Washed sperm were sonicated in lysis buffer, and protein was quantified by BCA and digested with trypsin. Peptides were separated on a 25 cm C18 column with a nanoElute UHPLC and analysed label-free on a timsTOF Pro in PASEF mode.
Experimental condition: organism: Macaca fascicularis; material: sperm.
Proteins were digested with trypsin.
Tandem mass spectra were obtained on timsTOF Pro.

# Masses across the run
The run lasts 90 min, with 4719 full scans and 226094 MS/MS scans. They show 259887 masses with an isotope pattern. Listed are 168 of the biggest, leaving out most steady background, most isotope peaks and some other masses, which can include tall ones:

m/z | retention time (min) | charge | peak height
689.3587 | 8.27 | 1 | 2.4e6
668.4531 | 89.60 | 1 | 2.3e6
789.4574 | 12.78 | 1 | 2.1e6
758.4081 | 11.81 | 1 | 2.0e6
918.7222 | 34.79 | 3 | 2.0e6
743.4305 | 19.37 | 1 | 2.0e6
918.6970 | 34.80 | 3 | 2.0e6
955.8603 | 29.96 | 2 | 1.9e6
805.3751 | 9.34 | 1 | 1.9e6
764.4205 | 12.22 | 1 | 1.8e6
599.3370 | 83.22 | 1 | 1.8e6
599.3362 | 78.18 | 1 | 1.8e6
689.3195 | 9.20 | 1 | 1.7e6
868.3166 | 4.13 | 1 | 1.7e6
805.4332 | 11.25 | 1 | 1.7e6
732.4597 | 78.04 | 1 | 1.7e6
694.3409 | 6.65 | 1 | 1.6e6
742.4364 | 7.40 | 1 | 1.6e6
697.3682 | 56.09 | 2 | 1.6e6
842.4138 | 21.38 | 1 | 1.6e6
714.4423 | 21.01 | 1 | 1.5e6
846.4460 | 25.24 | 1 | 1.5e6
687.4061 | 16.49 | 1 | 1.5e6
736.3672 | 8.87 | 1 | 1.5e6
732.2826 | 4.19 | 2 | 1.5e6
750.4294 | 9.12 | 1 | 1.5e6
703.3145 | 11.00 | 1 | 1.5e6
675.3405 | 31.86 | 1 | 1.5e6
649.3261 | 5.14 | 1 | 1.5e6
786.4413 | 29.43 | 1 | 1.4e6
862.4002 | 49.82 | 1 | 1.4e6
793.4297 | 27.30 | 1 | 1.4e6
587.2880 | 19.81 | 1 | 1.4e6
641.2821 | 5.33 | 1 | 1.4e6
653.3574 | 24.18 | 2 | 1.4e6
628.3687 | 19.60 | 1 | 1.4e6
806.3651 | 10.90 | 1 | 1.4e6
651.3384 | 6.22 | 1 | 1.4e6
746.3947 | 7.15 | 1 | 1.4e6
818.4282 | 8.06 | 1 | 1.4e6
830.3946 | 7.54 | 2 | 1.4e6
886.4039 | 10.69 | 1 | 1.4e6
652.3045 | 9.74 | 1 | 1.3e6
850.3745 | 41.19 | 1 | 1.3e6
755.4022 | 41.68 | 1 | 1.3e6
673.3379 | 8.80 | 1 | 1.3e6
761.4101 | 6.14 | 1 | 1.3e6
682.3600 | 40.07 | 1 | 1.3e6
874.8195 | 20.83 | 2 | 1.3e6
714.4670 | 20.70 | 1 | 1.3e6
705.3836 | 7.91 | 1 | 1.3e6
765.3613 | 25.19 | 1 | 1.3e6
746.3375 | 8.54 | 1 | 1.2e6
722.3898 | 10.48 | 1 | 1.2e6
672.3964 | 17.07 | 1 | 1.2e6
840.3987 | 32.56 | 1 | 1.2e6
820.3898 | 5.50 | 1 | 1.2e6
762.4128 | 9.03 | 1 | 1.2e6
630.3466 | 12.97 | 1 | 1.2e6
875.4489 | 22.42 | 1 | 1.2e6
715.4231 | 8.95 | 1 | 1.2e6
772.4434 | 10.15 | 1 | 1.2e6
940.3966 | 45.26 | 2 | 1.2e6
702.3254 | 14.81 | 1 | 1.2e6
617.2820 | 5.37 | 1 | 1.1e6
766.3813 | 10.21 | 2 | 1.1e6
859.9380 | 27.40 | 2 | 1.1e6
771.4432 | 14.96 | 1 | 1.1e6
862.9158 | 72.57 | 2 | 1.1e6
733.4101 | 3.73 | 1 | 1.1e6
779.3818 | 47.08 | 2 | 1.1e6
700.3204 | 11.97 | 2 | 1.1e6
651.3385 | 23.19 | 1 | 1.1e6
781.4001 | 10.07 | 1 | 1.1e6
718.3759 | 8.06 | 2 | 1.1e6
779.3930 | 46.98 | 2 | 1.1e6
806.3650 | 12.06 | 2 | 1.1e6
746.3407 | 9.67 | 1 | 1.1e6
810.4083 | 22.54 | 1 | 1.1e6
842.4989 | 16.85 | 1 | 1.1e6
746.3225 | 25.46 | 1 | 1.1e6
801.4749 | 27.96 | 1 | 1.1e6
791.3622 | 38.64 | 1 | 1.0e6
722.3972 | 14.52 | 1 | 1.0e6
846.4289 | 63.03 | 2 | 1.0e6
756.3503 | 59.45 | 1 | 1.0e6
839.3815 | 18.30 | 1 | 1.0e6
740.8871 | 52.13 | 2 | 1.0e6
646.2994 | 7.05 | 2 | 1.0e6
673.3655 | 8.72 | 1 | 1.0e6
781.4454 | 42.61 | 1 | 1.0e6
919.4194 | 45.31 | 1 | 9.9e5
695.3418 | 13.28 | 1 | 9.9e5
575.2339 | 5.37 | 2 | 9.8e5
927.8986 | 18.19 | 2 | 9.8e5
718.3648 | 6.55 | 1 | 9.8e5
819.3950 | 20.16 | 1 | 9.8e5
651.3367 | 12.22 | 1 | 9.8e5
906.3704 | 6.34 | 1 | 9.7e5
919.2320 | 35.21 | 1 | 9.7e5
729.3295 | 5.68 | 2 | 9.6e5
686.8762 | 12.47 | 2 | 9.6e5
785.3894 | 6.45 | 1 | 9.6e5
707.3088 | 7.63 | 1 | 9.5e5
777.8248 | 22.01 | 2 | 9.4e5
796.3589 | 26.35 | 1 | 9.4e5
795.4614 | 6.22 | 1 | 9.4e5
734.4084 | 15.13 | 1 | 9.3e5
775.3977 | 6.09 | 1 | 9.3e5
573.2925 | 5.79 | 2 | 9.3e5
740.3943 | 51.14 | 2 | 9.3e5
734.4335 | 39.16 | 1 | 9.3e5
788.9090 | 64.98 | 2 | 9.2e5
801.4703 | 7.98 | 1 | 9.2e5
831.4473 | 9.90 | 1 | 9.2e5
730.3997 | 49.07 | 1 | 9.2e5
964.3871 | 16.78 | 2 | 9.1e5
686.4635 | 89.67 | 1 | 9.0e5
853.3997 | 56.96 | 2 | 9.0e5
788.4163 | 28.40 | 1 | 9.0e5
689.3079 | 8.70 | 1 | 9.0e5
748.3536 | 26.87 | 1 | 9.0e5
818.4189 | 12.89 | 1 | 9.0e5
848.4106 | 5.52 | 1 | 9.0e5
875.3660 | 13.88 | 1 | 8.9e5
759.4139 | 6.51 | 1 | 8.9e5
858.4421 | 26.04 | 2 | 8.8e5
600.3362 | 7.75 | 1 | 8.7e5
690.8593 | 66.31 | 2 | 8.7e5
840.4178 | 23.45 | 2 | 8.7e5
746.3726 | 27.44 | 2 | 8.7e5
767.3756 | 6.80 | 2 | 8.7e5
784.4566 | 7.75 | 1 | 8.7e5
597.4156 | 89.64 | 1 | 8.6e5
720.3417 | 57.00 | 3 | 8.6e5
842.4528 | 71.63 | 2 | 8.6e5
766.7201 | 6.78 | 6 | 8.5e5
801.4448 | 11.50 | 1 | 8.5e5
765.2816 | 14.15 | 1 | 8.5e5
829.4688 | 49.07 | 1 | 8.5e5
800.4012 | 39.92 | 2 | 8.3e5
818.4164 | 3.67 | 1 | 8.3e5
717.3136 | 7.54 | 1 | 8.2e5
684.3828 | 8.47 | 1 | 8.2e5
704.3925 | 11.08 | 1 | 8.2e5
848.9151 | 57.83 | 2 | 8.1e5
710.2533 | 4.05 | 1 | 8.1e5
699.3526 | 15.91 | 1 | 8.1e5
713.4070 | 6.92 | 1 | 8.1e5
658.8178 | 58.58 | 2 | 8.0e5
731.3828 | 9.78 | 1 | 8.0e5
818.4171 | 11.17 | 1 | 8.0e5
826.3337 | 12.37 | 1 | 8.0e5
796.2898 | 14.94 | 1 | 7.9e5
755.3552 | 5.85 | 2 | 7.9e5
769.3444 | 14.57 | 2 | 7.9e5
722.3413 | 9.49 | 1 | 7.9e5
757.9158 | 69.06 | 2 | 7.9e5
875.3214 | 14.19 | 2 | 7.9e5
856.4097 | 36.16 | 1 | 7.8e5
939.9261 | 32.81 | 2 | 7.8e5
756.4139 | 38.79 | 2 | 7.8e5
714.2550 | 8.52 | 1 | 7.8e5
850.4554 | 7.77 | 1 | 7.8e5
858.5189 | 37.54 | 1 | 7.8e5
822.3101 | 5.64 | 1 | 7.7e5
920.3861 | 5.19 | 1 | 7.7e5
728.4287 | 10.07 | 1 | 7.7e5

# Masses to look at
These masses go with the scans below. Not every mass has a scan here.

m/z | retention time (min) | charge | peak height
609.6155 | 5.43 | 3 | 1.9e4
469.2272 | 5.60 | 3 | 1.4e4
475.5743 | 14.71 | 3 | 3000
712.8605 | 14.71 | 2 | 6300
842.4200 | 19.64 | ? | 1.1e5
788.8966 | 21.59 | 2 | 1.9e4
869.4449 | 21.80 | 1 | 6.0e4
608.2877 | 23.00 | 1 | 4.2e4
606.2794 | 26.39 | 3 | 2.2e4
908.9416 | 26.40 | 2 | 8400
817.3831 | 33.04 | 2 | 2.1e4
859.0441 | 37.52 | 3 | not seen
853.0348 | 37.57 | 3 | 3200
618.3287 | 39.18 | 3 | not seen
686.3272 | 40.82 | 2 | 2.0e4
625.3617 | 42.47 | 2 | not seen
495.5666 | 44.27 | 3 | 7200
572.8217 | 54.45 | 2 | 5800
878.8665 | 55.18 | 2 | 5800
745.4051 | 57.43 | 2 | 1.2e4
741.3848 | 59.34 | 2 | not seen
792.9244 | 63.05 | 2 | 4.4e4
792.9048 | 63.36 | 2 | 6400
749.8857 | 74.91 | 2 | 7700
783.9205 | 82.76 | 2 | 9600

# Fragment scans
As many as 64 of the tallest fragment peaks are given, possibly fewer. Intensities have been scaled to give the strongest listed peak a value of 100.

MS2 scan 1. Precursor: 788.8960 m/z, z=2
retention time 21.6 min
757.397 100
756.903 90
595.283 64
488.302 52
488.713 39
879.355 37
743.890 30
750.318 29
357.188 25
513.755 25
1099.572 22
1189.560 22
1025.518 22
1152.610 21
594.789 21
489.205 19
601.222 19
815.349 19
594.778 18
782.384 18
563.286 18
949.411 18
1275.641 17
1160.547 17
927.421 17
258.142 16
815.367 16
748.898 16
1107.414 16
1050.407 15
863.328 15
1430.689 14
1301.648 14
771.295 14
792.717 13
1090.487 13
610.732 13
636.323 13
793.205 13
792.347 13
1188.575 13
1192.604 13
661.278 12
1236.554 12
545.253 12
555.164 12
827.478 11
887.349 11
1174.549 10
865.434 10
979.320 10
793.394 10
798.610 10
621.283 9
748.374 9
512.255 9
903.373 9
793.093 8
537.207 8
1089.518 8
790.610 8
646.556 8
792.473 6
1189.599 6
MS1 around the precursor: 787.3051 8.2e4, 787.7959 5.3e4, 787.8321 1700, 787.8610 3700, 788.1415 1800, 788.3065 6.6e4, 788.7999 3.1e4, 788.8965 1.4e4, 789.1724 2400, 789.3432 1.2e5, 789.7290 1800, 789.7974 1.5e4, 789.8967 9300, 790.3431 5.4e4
ID: RYGPM[Oxidation]EEPLVIEK (0.99)
Identified fragments:
  756.903 precursor-CH4SO++
  488.302 y4
  488.713 b8++
  879.355 b7
  750.318 b6
  594.789 b10++
  258.142 y2-H2O
  815.367 b7-CH4SO
  1430.689 b12
  1301.648 b11
  1188.575 b10
  545.253 b9++
  827.478 y7
  621.283 b5
  1089.518 b9

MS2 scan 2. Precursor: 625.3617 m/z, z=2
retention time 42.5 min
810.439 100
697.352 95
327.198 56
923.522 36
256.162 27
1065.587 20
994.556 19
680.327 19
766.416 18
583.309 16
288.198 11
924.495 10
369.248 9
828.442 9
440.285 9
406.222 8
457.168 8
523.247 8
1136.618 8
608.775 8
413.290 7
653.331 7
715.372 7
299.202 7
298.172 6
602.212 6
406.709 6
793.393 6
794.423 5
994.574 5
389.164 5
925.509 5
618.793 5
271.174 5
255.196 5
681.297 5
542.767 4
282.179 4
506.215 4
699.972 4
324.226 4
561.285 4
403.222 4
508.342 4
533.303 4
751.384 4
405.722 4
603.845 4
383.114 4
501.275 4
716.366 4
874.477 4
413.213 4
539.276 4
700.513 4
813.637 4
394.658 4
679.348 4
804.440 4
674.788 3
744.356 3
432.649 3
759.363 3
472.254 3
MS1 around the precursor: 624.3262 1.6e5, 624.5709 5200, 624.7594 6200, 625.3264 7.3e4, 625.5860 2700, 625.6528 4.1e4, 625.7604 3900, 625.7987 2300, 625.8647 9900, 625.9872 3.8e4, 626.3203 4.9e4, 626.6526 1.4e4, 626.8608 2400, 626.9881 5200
ID: unassigned

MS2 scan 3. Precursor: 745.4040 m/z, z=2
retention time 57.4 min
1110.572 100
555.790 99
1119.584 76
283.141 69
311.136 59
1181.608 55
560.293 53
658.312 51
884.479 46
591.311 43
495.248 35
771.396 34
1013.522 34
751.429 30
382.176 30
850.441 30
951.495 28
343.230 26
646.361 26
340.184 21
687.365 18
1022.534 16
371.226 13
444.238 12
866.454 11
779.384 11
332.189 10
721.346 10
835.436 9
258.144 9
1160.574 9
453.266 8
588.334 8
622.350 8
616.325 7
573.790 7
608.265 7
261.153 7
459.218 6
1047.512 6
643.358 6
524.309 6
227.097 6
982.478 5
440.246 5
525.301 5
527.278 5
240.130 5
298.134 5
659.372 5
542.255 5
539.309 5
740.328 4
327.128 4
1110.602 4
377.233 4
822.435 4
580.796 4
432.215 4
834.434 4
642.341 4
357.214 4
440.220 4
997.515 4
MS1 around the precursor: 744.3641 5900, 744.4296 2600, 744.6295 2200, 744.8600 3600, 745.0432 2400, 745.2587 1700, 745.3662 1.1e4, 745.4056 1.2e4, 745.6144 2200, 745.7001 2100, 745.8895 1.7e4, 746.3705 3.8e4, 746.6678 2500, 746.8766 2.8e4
ID: VTGLPATGFGAVFPR (0.90)
Identified fragments:
  1119.584 y11
  560.293 y11++
  850.441 y8
  951.495 y9
  343.230 a4
  646.361 y6
  687.365 y14-NH3++
  1022.534 y10
  371.226 b4
  258.144 b3
  622.350 b7-H2O
  240.130 b3-H2O
  539.309 b6

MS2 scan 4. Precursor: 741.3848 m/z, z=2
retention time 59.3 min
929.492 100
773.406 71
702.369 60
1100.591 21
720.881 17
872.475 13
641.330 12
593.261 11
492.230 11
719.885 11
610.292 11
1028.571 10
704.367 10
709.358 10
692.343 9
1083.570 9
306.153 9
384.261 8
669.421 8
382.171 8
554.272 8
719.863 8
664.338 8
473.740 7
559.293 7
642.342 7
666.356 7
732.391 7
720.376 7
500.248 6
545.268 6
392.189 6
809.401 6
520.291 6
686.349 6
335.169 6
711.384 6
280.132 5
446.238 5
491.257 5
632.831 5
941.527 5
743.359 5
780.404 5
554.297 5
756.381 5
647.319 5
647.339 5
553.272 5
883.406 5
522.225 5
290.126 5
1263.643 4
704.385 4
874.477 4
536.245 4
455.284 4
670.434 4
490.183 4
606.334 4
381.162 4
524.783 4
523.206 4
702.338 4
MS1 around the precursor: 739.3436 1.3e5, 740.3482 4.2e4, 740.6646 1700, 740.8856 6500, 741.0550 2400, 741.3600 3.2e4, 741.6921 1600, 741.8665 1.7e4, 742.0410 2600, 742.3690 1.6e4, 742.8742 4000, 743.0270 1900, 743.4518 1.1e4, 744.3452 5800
ID: AFYK[Carbamyl]GVAPLWMR (0.90)
Identified fragments:
  929.492 y8
  773.406 y6
  702.369 y5
  1100.591 y9
  872.475 y7
  593.261 b5-NH3
  492.230 y3
  610.292 b5
  709.358 b6
  1083.570 y9-NH3
  306.153 y2
  382.171 b3
  392.189 int YK[Carbamyl]G
  335.169 int YK[Carbamyl]
  491.257 int YK[Carbamyl]GV
  780.404 b7
  756.381 y6-NH3
  553.272 b4
  1263.643 y10
  536.245 b4-NH3

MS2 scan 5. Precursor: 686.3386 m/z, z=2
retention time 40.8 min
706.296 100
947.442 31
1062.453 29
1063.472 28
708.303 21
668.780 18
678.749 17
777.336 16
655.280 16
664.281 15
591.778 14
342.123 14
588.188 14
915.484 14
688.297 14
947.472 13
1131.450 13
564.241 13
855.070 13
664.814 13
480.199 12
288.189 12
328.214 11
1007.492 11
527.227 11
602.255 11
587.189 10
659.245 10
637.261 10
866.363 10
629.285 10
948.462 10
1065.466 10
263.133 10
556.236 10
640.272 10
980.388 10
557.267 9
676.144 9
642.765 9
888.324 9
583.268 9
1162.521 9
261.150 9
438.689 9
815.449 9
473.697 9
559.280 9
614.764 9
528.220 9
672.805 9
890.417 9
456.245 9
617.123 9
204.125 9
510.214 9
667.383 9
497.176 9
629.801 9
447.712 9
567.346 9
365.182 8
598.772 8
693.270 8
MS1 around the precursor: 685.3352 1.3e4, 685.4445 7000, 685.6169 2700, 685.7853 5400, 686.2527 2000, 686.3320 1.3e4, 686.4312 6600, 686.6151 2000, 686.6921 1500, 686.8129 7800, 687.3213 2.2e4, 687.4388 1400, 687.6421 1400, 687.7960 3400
ID: PIVDGLAPEDMSK (0.90)
Identified fragments:
  706.296 y6
  947.442 y9
  1062.453 y10
  777.336 y7
  342.123 int PED
  688.297 y6-H2O
  480.199 y4
  1007.492 b10
  890.417 y8
  365.182 y3

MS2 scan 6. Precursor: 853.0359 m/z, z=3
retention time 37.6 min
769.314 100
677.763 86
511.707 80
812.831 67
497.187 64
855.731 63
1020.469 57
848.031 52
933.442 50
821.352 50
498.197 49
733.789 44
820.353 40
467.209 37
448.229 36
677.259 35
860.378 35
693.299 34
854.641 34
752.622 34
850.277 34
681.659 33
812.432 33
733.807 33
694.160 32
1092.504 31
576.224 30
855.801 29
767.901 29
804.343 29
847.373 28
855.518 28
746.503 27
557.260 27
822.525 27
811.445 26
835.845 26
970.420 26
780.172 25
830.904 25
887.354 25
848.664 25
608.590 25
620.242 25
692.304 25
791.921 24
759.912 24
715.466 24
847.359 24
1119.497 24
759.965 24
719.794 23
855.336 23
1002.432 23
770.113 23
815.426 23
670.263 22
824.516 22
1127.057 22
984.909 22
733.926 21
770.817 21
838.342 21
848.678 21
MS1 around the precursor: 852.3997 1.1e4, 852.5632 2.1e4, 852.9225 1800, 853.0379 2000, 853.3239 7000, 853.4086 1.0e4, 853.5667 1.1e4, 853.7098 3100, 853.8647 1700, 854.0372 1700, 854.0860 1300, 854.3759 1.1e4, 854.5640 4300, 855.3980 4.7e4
ID: QAAEDSAT[Dehydrated]EHESDIASLQEDLC[Carbamidomethyl]R (0.10) / QAAEDS[Dehydrated]ATEHESDIASLQEDLC[Carbamidomethyl]R (0.05) / QAAED[Dehydrated]SATEHESDIASLQEDLC[Carbamidomethyl]R (0.05) / QAAE[Dehydrated]DSATEHESDIASLQEDLC[Carbamidomethyl]R (0.05) / other (0.75)
Identified fragments, assuming the first:
  769.314 b15++
  511.707 b10++
  812.831 b16++
  1020.469 y8
  933.442 y7
  733.789 b14++
  820.353 y6
  448.229 y3
  677.259 b13++
  860.378 b17-H2O++
  576.224 b11++
  692.304 y5
  847.359 precursor-NH3+++

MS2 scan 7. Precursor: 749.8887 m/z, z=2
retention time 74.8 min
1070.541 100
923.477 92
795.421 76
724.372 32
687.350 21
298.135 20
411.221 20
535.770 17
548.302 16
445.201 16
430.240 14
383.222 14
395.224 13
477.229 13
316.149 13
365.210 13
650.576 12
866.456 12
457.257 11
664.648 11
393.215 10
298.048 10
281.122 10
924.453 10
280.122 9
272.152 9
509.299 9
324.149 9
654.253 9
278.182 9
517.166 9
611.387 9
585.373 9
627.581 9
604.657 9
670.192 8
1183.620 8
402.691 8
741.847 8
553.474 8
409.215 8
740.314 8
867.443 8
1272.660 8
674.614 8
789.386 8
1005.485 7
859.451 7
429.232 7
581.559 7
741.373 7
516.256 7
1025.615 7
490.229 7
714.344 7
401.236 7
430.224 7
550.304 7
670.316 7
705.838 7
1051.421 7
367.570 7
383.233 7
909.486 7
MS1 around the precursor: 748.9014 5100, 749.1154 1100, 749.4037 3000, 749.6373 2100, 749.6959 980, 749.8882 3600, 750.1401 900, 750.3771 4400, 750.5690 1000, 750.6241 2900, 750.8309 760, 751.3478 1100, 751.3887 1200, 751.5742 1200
ID: EVSIFGAASELFTK (0.90)
Identified fragments:
  1070.541 y10
  923.477 y9
  795.421 y7
  724.372 y6
  298.135 b3-H2O
  411.221 b4-H2O
  535.770 y10++
  395.224 y3
  477.229 int SELF
  316.149 b3
  866.456 y8
  1183.620 y11
  429.232 b4
  741.373 precursor-NH3++
  401.236 a4

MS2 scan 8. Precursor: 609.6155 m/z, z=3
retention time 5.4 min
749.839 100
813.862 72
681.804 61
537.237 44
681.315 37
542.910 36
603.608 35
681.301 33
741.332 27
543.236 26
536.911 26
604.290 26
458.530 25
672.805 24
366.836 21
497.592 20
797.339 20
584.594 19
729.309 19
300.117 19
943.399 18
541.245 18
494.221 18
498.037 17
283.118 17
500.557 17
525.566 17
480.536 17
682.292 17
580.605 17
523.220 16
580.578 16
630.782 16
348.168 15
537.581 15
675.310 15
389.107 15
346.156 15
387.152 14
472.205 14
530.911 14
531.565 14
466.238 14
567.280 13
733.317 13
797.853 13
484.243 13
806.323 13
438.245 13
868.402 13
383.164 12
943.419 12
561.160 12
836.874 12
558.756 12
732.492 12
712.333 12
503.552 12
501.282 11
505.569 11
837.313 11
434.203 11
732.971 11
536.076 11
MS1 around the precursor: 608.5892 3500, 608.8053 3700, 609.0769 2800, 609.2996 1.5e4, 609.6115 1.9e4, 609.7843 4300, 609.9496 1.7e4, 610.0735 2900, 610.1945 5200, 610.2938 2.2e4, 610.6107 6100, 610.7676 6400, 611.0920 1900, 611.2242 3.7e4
ID: SIQHTYHVDANDRDR (0.90)
Identified fragments:
  749.839 y12++
  813.862 y13++
  681.315 y11++
  542.910 y13+++
  603.608 precursor-H2O+++
  741.332 y12-NH3++
  672.805 y11-NH3++
  729.309 y6-NH3
  541.245 b9++
  682.292 b12-H2O++
  580.605 y14+++
  630.782 y10++
  675.310 y5
  472.205 y8-NH3++
  466.238 b4
  567.280 b5
  438.245 a4
  943.419 y8-NH3
  712.333 b6-H2O
  434.203 b7++

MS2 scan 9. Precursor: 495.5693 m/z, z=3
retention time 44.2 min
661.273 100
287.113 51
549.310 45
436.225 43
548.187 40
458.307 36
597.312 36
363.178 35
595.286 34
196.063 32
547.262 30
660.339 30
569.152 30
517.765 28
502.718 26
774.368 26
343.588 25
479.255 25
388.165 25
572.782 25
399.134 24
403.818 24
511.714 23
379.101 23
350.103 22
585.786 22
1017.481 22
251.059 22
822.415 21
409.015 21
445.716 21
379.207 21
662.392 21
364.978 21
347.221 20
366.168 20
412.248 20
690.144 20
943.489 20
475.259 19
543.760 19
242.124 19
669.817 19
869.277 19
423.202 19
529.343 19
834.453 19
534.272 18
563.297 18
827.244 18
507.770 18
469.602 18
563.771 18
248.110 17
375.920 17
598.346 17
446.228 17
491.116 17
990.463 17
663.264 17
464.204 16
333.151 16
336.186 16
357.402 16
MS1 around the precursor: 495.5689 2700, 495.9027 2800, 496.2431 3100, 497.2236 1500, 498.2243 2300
ID: FQGLQHLLC[Carbamidomethyl]THM (0.99)
Identified fragments:
  661.273 y5
  287.113 y2
  548.187 y4
  774.368 y6
  388.165 y3
  446.228 b4
  333.151 b3

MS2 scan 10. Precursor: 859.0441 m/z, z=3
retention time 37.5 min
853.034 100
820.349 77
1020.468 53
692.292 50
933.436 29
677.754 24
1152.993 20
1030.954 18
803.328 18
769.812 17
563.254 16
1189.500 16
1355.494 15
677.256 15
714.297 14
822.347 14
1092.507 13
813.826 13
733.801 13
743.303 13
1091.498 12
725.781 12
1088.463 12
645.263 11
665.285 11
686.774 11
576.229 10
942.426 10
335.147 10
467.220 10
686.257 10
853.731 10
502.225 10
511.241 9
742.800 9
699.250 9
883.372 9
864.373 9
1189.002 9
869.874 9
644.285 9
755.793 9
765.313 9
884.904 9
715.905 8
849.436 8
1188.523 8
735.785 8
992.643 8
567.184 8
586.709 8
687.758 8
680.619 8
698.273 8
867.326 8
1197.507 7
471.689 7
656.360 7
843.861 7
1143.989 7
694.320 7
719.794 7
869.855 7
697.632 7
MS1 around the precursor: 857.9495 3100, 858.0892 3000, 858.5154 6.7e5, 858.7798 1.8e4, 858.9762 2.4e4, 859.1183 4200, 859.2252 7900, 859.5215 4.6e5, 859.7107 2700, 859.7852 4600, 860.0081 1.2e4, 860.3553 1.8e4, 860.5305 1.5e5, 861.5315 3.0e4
ID: QAAEDSATEHESDIASLQEDLC[Carbamidomethyl]R (0.90)
Identified fragments:
  853.034 precursor-H2O+++
  820.349 y6
  1020.468 y8
  692.292 y5
  933.436 y7
  677.754 b13-NH3++
  1152.993 y20++
  1030.954 y18++
  803.328 y6-NH3
  769.812 b15-NH3++
  563.254 y4
  677.256 b13-H2O++
  1092.507 y9 isotope
  733.801 b14-H2O++
  743.303 b14++ isotope
  1091.498 y9
  1088.463 y19++
  576.229 b11-H2O++
  942.426 b18++
  335.147 y2
  467.220 y7++
  686.257 b13++
  502.225 y8-NH3++
  742.800 b14++
  869.874 b17-NH3++
  1188.523 y21++
  1143.989 y20-H2O++

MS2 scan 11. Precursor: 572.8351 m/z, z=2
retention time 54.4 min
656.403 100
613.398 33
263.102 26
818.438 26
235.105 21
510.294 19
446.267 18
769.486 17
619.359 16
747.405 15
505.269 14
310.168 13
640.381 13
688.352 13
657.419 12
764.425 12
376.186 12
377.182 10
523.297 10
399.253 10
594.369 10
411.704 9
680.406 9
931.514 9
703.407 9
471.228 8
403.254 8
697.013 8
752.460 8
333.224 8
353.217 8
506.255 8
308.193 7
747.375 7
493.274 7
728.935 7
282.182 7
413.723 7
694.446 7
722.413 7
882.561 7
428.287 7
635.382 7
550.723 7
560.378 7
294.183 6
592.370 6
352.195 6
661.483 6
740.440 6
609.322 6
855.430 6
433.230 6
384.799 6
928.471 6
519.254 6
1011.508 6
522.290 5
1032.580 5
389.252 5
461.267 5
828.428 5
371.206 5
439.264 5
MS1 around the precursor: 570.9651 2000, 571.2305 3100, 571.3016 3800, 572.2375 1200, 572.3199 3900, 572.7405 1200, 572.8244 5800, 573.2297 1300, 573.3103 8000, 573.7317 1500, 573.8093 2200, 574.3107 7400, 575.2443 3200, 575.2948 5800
ID: DFLIPIGK[Carbamyl]AK (0.85) / other (0.15)
Identified fragments:
  656.403 y6
  263.102 b2
  235.105 a2
  446.267 y4
  769.486 y7
  376.186 b3
  752.460 y7-NH3
  882.561 y8
  389.252 y3
  439.264 int PIGK[Carbamyl]

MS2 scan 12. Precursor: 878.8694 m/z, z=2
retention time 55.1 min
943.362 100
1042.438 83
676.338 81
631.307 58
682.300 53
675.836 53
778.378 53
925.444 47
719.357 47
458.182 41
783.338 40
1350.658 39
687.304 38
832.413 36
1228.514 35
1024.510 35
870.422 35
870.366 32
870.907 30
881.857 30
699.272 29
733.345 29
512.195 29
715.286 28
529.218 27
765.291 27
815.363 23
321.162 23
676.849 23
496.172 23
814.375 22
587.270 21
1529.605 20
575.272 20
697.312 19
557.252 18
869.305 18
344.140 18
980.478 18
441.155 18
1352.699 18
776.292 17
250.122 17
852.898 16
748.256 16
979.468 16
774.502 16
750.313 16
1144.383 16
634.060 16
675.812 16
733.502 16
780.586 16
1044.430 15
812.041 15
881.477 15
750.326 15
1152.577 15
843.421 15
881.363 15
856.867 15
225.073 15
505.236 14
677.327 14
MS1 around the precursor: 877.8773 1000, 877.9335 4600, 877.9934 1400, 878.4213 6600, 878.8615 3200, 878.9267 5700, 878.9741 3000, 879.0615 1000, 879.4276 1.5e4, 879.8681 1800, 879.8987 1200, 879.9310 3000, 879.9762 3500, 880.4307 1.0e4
ID: NIN[Deamidated]DAWVC[Carbamidomethyl]TNDMFR (0.70) / N[Deamidated]INDAWVC[Carbamidomethyl]TNDMFR (0.15)
Identified fragments, assuming the first:
  943.362 y7
  1042.438 y8
  682.300 y5
  458.182 b4
  783.338 y6
  687.304 a6
  1228.514 y9
  870.366 precursor-NH3++
  699.272 y11-NH3++
  512.195 b5-NH3
  715.286 b6
  529.218 b5
  765.291 y12++
  814.375 b7
  1529.605 y12
  344.140 int IN[Deamidated]D
  441.155 b4-NH3

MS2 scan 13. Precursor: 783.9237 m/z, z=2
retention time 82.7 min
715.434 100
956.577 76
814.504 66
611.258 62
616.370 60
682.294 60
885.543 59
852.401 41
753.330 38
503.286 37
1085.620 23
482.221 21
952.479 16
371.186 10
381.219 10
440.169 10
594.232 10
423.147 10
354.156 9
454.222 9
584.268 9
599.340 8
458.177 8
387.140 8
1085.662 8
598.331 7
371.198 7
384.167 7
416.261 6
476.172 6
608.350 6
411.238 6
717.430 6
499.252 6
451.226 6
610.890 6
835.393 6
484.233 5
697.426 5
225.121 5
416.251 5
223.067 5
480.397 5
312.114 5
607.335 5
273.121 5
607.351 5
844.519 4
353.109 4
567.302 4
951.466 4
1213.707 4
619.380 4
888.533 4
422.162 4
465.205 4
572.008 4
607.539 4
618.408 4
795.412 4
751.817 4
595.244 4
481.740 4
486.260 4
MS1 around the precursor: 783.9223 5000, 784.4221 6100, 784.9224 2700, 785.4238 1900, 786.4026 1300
ID: [Glu->pyro-Glu]-EIEQEAAVVLSQLR (0.75) / other (0.25)
Identified fragments:
  715.434 y6
  956.577 y9
  814.504 y7
  611.258 b5
  616.370 y5
  682.294 b6
  885.543 y8
  852.401 b8
  753.330 b7
  503.286 y4
  1085.620 y10
  482.221 b4
  371.186 int IEQ
  594.232 b5-NH3
  354.156 b3
  454.222 a4
  599.340 y5-NH3
  598.331 y11-H2O++
  416.261 y3
  697.426 y6-H2O
  225.121 b2
  607.351 y11++
  951.466 b9
  486.260 y4-NH3

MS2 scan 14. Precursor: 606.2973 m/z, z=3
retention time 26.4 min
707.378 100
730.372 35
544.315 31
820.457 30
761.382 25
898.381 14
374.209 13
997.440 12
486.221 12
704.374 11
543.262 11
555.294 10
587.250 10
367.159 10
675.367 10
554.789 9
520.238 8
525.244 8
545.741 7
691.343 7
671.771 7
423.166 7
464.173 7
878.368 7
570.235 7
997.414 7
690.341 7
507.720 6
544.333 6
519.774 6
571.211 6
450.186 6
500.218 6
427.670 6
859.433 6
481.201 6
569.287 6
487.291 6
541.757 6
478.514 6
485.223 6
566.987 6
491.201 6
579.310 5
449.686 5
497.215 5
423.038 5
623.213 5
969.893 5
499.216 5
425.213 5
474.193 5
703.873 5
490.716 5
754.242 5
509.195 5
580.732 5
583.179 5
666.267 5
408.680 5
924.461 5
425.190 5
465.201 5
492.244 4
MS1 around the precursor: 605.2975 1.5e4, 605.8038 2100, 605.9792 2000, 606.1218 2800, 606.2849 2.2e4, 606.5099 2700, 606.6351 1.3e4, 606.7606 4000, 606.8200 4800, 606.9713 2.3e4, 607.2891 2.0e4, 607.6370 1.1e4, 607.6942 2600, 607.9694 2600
ID: EKEHEMNVLYGIAQR (0.90)
Identified fragments:
  707.378 y6
  544.315 y5
  820.457 y7
  898.381 b7
  374.209 y3
  997.440 b8
  690.341 y6-NH3
  487.291 y4
  449.686 b7++
  499.216 b8++
  474.193 int EMNV
  490.716 b8-NH3++

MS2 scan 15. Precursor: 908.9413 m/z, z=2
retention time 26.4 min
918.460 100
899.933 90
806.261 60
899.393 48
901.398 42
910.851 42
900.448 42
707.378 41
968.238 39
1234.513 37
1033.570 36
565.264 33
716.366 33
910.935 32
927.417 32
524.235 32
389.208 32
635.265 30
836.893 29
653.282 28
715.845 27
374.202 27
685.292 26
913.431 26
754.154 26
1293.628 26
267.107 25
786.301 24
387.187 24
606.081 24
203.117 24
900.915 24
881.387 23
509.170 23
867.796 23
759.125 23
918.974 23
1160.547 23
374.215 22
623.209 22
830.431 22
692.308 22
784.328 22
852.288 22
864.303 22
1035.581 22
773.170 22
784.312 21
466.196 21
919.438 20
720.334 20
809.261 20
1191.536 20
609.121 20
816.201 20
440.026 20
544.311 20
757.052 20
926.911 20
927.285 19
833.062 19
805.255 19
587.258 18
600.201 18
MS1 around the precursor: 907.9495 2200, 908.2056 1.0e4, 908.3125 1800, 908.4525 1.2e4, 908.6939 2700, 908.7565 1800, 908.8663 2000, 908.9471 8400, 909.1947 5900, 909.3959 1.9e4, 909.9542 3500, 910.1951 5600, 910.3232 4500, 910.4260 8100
Same neutral mass as scan 14, in a different charge state and at about the same time. Recurring here: scan 14's y3, y5 and y6.
ID: EKEHEMNVLYGIAQR (0.90)
Identified fragments:
  899.933 precursor-H2O++
  900.448 precursor-NH3++
  707.378 y6
  1033.570 y9
  524.235 b4
  635.265 b5-H2O
  653.282 b5
  715.845 y12++
  1293.628 y11
  387.187 b3
  374.215 y3
  784.328 b6
  544.311 y5

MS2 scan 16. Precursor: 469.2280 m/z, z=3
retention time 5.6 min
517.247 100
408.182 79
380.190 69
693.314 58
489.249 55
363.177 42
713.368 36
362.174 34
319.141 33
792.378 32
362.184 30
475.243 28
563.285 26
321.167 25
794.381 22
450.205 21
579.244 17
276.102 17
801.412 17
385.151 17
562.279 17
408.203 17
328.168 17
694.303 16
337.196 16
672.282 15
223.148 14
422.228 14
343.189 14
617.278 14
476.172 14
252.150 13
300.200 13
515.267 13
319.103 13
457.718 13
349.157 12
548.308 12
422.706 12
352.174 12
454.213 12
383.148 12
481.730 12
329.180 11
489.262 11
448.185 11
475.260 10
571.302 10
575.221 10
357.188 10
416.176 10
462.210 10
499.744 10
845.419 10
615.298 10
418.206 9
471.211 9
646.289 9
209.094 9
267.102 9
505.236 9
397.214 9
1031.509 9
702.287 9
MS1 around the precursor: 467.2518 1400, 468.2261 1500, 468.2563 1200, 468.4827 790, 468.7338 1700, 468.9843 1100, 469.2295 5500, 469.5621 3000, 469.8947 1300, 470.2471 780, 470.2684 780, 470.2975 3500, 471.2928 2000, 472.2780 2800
ID: HIEHPVMSGAEAK (0.99)
Identified fragments:
  517.247 b4
  380.190 b3
  693.314 y7
  489.249 a4
  713.368 b6
  792.378 y8
  362.184 b3-H2O
  475.243 y5
  562.279 y6
  328.168 int PVM
  422.706 b7++
  329.180 y3-H2O
  357.188 b6++
  505.236 y10-NH3++

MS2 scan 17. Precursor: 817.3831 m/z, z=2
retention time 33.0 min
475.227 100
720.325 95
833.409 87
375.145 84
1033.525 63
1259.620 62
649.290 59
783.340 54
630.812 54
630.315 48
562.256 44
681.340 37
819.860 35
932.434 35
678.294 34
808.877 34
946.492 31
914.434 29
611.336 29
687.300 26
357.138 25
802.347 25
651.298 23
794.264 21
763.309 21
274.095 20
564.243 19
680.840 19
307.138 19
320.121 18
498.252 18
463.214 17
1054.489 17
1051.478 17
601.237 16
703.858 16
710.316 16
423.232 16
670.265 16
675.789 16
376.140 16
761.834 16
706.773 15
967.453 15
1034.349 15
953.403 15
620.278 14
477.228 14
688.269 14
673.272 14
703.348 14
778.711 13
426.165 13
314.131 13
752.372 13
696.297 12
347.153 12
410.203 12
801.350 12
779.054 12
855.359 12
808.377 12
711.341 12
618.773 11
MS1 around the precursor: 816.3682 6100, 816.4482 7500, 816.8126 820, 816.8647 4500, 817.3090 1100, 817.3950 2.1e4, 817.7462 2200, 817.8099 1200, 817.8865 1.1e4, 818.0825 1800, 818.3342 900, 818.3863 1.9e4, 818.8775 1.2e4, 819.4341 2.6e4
ID: ASDTPESLLASSPAC[Carbamidomethyl]K (0.99)
Identified fragments:
  475.227 y4
  720.325 y7
  833.409 y8
  375.145 b4
  1033.525 y10
  1259.620 y12
  649.290 y6
  783.340 b8-H2O
  630.812 y12++ isotope
  630.315 y12++
  562.256 y5
  808.877 precursor-NH3++
  946.492 y9
  914.434 b9
  611.336 int PESLLA
  357.138 b4-H2O
  274.095 b3
  680.840 y13++
  307.138 y2
  1054.489 b11-H2O
  601.237 b6
  670.265 b7-H2O
  967.453 b10-H2O
  688.269 b7
  314.131 int DTP
  347.153 a4
  801.350 b8
  808.377 precursor-H2O++

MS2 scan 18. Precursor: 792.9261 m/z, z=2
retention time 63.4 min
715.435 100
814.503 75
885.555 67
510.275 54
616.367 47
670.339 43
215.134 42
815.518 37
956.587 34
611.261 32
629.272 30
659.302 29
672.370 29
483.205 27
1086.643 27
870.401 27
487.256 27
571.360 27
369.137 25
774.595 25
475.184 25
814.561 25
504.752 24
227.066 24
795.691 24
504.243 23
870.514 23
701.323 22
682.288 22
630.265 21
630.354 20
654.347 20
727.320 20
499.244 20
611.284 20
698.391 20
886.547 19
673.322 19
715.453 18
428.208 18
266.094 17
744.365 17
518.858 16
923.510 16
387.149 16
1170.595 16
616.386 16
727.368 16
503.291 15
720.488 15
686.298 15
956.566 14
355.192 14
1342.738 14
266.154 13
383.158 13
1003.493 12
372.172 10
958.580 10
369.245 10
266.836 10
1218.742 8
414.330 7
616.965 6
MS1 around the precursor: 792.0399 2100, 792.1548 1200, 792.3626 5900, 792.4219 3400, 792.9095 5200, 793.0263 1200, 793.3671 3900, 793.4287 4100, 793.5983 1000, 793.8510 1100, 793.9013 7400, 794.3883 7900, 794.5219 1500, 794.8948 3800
ID: EIEQEAAVVLSQLR (0.99)
Identified fragments:
  814.503 y7
  885.555 y8
  956.587 y9
  611.261 b5-H2O
  629.272 b5
  483.205 b4-NH3
  369.137 int EQE-H2O
  715.453 y6
  387.149 int EQE
  616.386 y5
  503.291 y4
  1342.738 y12
  372.172 b3

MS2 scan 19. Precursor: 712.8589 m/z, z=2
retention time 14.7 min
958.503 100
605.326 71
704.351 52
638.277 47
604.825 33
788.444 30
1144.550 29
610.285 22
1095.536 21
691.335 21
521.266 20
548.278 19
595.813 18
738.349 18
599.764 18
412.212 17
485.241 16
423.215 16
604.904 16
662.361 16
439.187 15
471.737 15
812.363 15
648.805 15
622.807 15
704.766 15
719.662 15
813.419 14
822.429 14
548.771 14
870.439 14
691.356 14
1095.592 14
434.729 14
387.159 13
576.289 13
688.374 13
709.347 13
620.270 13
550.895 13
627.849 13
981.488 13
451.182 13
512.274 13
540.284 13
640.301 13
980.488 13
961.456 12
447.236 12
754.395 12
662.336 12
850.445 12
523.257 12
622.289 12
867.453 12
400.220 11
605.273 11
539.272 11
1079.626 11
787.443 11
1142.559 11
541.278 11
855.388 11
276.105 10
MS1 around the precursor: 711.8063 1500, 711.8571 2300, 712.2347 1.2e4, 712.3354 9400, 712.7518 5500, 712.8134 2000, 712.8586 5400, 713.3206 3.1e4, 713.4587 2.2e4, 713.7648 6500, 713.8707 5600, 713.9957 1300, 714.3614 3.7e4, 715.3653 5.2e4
ID: TDIHGNVLQYHK (0.99)
Identified fragments:
  958.503 y8
  704.351 precursor-NH3++
  638.277 b6
  604.825 y10++
  548.278 y9++
  688.374 y5
  620.270 b6-H2O
  961.456 b9-NH3
  447.236 y3
  662.336 y11++
  850.445 b8
  787.443 y6

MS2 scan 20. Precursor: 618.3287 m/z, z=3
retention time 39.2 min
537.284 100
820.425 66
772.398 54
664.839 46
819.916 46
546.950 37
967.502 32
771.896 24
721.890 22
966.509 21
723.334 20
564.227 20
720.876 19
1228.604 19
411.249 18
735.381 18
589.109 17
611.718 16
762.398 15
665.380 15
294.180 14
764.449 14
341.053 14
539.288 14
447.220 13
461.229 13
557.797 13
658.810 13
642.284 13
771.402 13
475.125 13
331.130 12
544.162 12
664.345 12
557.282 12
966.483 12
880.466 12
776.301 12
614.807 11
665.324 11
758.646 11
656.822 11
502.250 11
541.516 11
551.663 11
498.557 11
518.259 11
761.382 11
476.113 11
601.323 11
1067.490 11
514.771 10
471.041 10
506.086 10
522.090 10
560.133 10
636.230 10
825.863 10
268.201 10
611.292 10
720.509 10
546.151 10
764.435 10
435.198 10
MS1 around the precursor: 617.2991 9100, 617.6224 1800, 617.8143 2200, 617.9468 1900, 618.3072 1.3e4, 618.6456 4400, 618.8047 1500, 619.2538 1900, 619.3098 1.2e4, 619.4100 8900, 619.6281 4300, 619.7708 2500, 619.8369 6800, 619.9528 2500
ID: TIPTLVDFSDVKPQHR (0.99)
Identified fragments:
  537.284 y4
  966.509 y8
  720.876 y12++
  1228.604 y10
  762.398 b14-H2O++
  665.380 y5
  294.180 b3-H2O
  764.449 y6
  771.402 b14++
  664.345 y11++
  614.807 y10++

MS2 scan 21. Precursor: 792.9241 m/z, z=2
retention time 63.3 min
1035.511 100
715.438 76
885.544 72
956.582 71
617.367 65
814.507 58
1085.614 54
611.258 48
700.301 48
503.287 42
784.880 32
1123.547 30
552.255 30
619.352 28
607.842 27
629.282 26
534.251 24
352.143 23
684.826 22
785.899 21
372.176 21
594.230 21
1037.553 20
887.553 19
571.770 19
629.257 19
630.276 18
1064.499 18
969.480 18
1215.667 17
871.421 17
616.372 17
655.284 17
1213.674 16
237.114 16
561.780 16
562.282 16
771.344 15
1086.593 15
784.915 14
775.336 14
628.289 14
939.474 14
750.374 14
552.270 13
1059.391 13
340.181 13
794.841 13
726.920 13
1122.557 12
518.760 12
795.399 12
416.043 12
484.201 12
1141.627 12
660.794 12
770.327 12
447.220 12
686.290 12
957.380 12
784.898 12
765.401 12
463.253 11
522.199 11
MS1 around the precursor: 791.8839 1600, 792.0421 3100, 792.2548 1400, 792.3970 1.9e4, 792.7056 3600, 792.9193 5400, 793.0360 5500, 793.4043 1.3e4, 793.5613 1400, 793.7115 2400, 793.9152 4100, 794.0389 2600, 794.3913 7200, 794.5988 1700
The same precursor as scan 18 and at about the same time. Shared peaks include that scan's b3, b5, y4, y5, y6, y7, y8 and y9.
ID: EIEQEAAVVLSQLR (0.99)
Identified fragments:
  715.438 y6
  885.544 y8
  956.582 y9
  814.507 y7
  1085.614 y10
  611.258 b5-H2O
  700.301 b6
  503.287 y4
  629.282 b5
  372.176 b3
  969.480 b9
  616.372 y5
  1213.674 y11
  771.344 b7

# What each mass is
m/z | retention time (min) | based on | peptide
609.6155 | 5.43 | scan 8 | SIQHTYHVDANDRDR
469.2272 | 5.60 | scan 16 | HIEHPVMSGAEAK
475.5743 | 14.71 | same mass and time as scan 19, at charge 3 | TDIHGNVLQYHK
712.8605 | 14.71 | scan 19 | TDIHGNVLQYHK
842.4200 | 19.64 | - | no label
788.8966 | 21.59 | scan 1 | RYGPM[Oxidation]EEPLVIEK
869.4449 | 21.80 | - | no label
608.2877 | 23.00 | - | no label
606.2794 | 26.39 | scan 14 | EKEHEMNVLYGIAQR
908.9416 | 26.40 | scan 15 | EKEHEMNVLYGIAQR
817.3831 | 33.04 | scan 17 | ASDTPESLLASSPAC[Carbamidomethyl]K
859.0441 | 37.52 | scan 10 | QAAEDSATEHESDIASLQEDLC[Carbamidomethyl]R
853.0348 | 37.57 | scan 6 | QAAEDSAT[Dehydrated]EHESDIASLQEDLC[Carbamidomethyl]R (only a guess)
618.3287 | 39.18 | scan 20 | TIPTLVDFSDVKPQHR
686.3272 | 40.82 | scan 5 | PIVDGLAPEDMSK
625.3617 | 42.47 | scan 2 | no label
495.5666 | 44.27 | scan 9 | FQGLQHLLC[Carbamidomethyl]THM
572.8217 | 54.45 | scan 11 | DFLIPIGK[Carbamyl]AK
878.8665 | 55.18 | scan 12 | NIN[Deamidated]DAWVC[Carbamidomethyl]TNDMFR (site uncertain)
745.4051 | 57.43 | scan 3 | VTGLPATGFGAVFPR
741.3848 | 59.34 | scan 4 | AFYK[Carbamyl]GVAPLWMR
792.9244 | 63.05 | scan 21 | EIEQEAAVVLSQLR
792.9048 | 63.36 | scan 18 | EIEQEAAVVLSQLR
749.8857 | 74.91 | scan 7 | EVSIFGAASELFTK
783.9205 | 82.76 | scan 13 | [Glu->pyro-Glu]-EIEQEAAVVLSQLR (uncertain)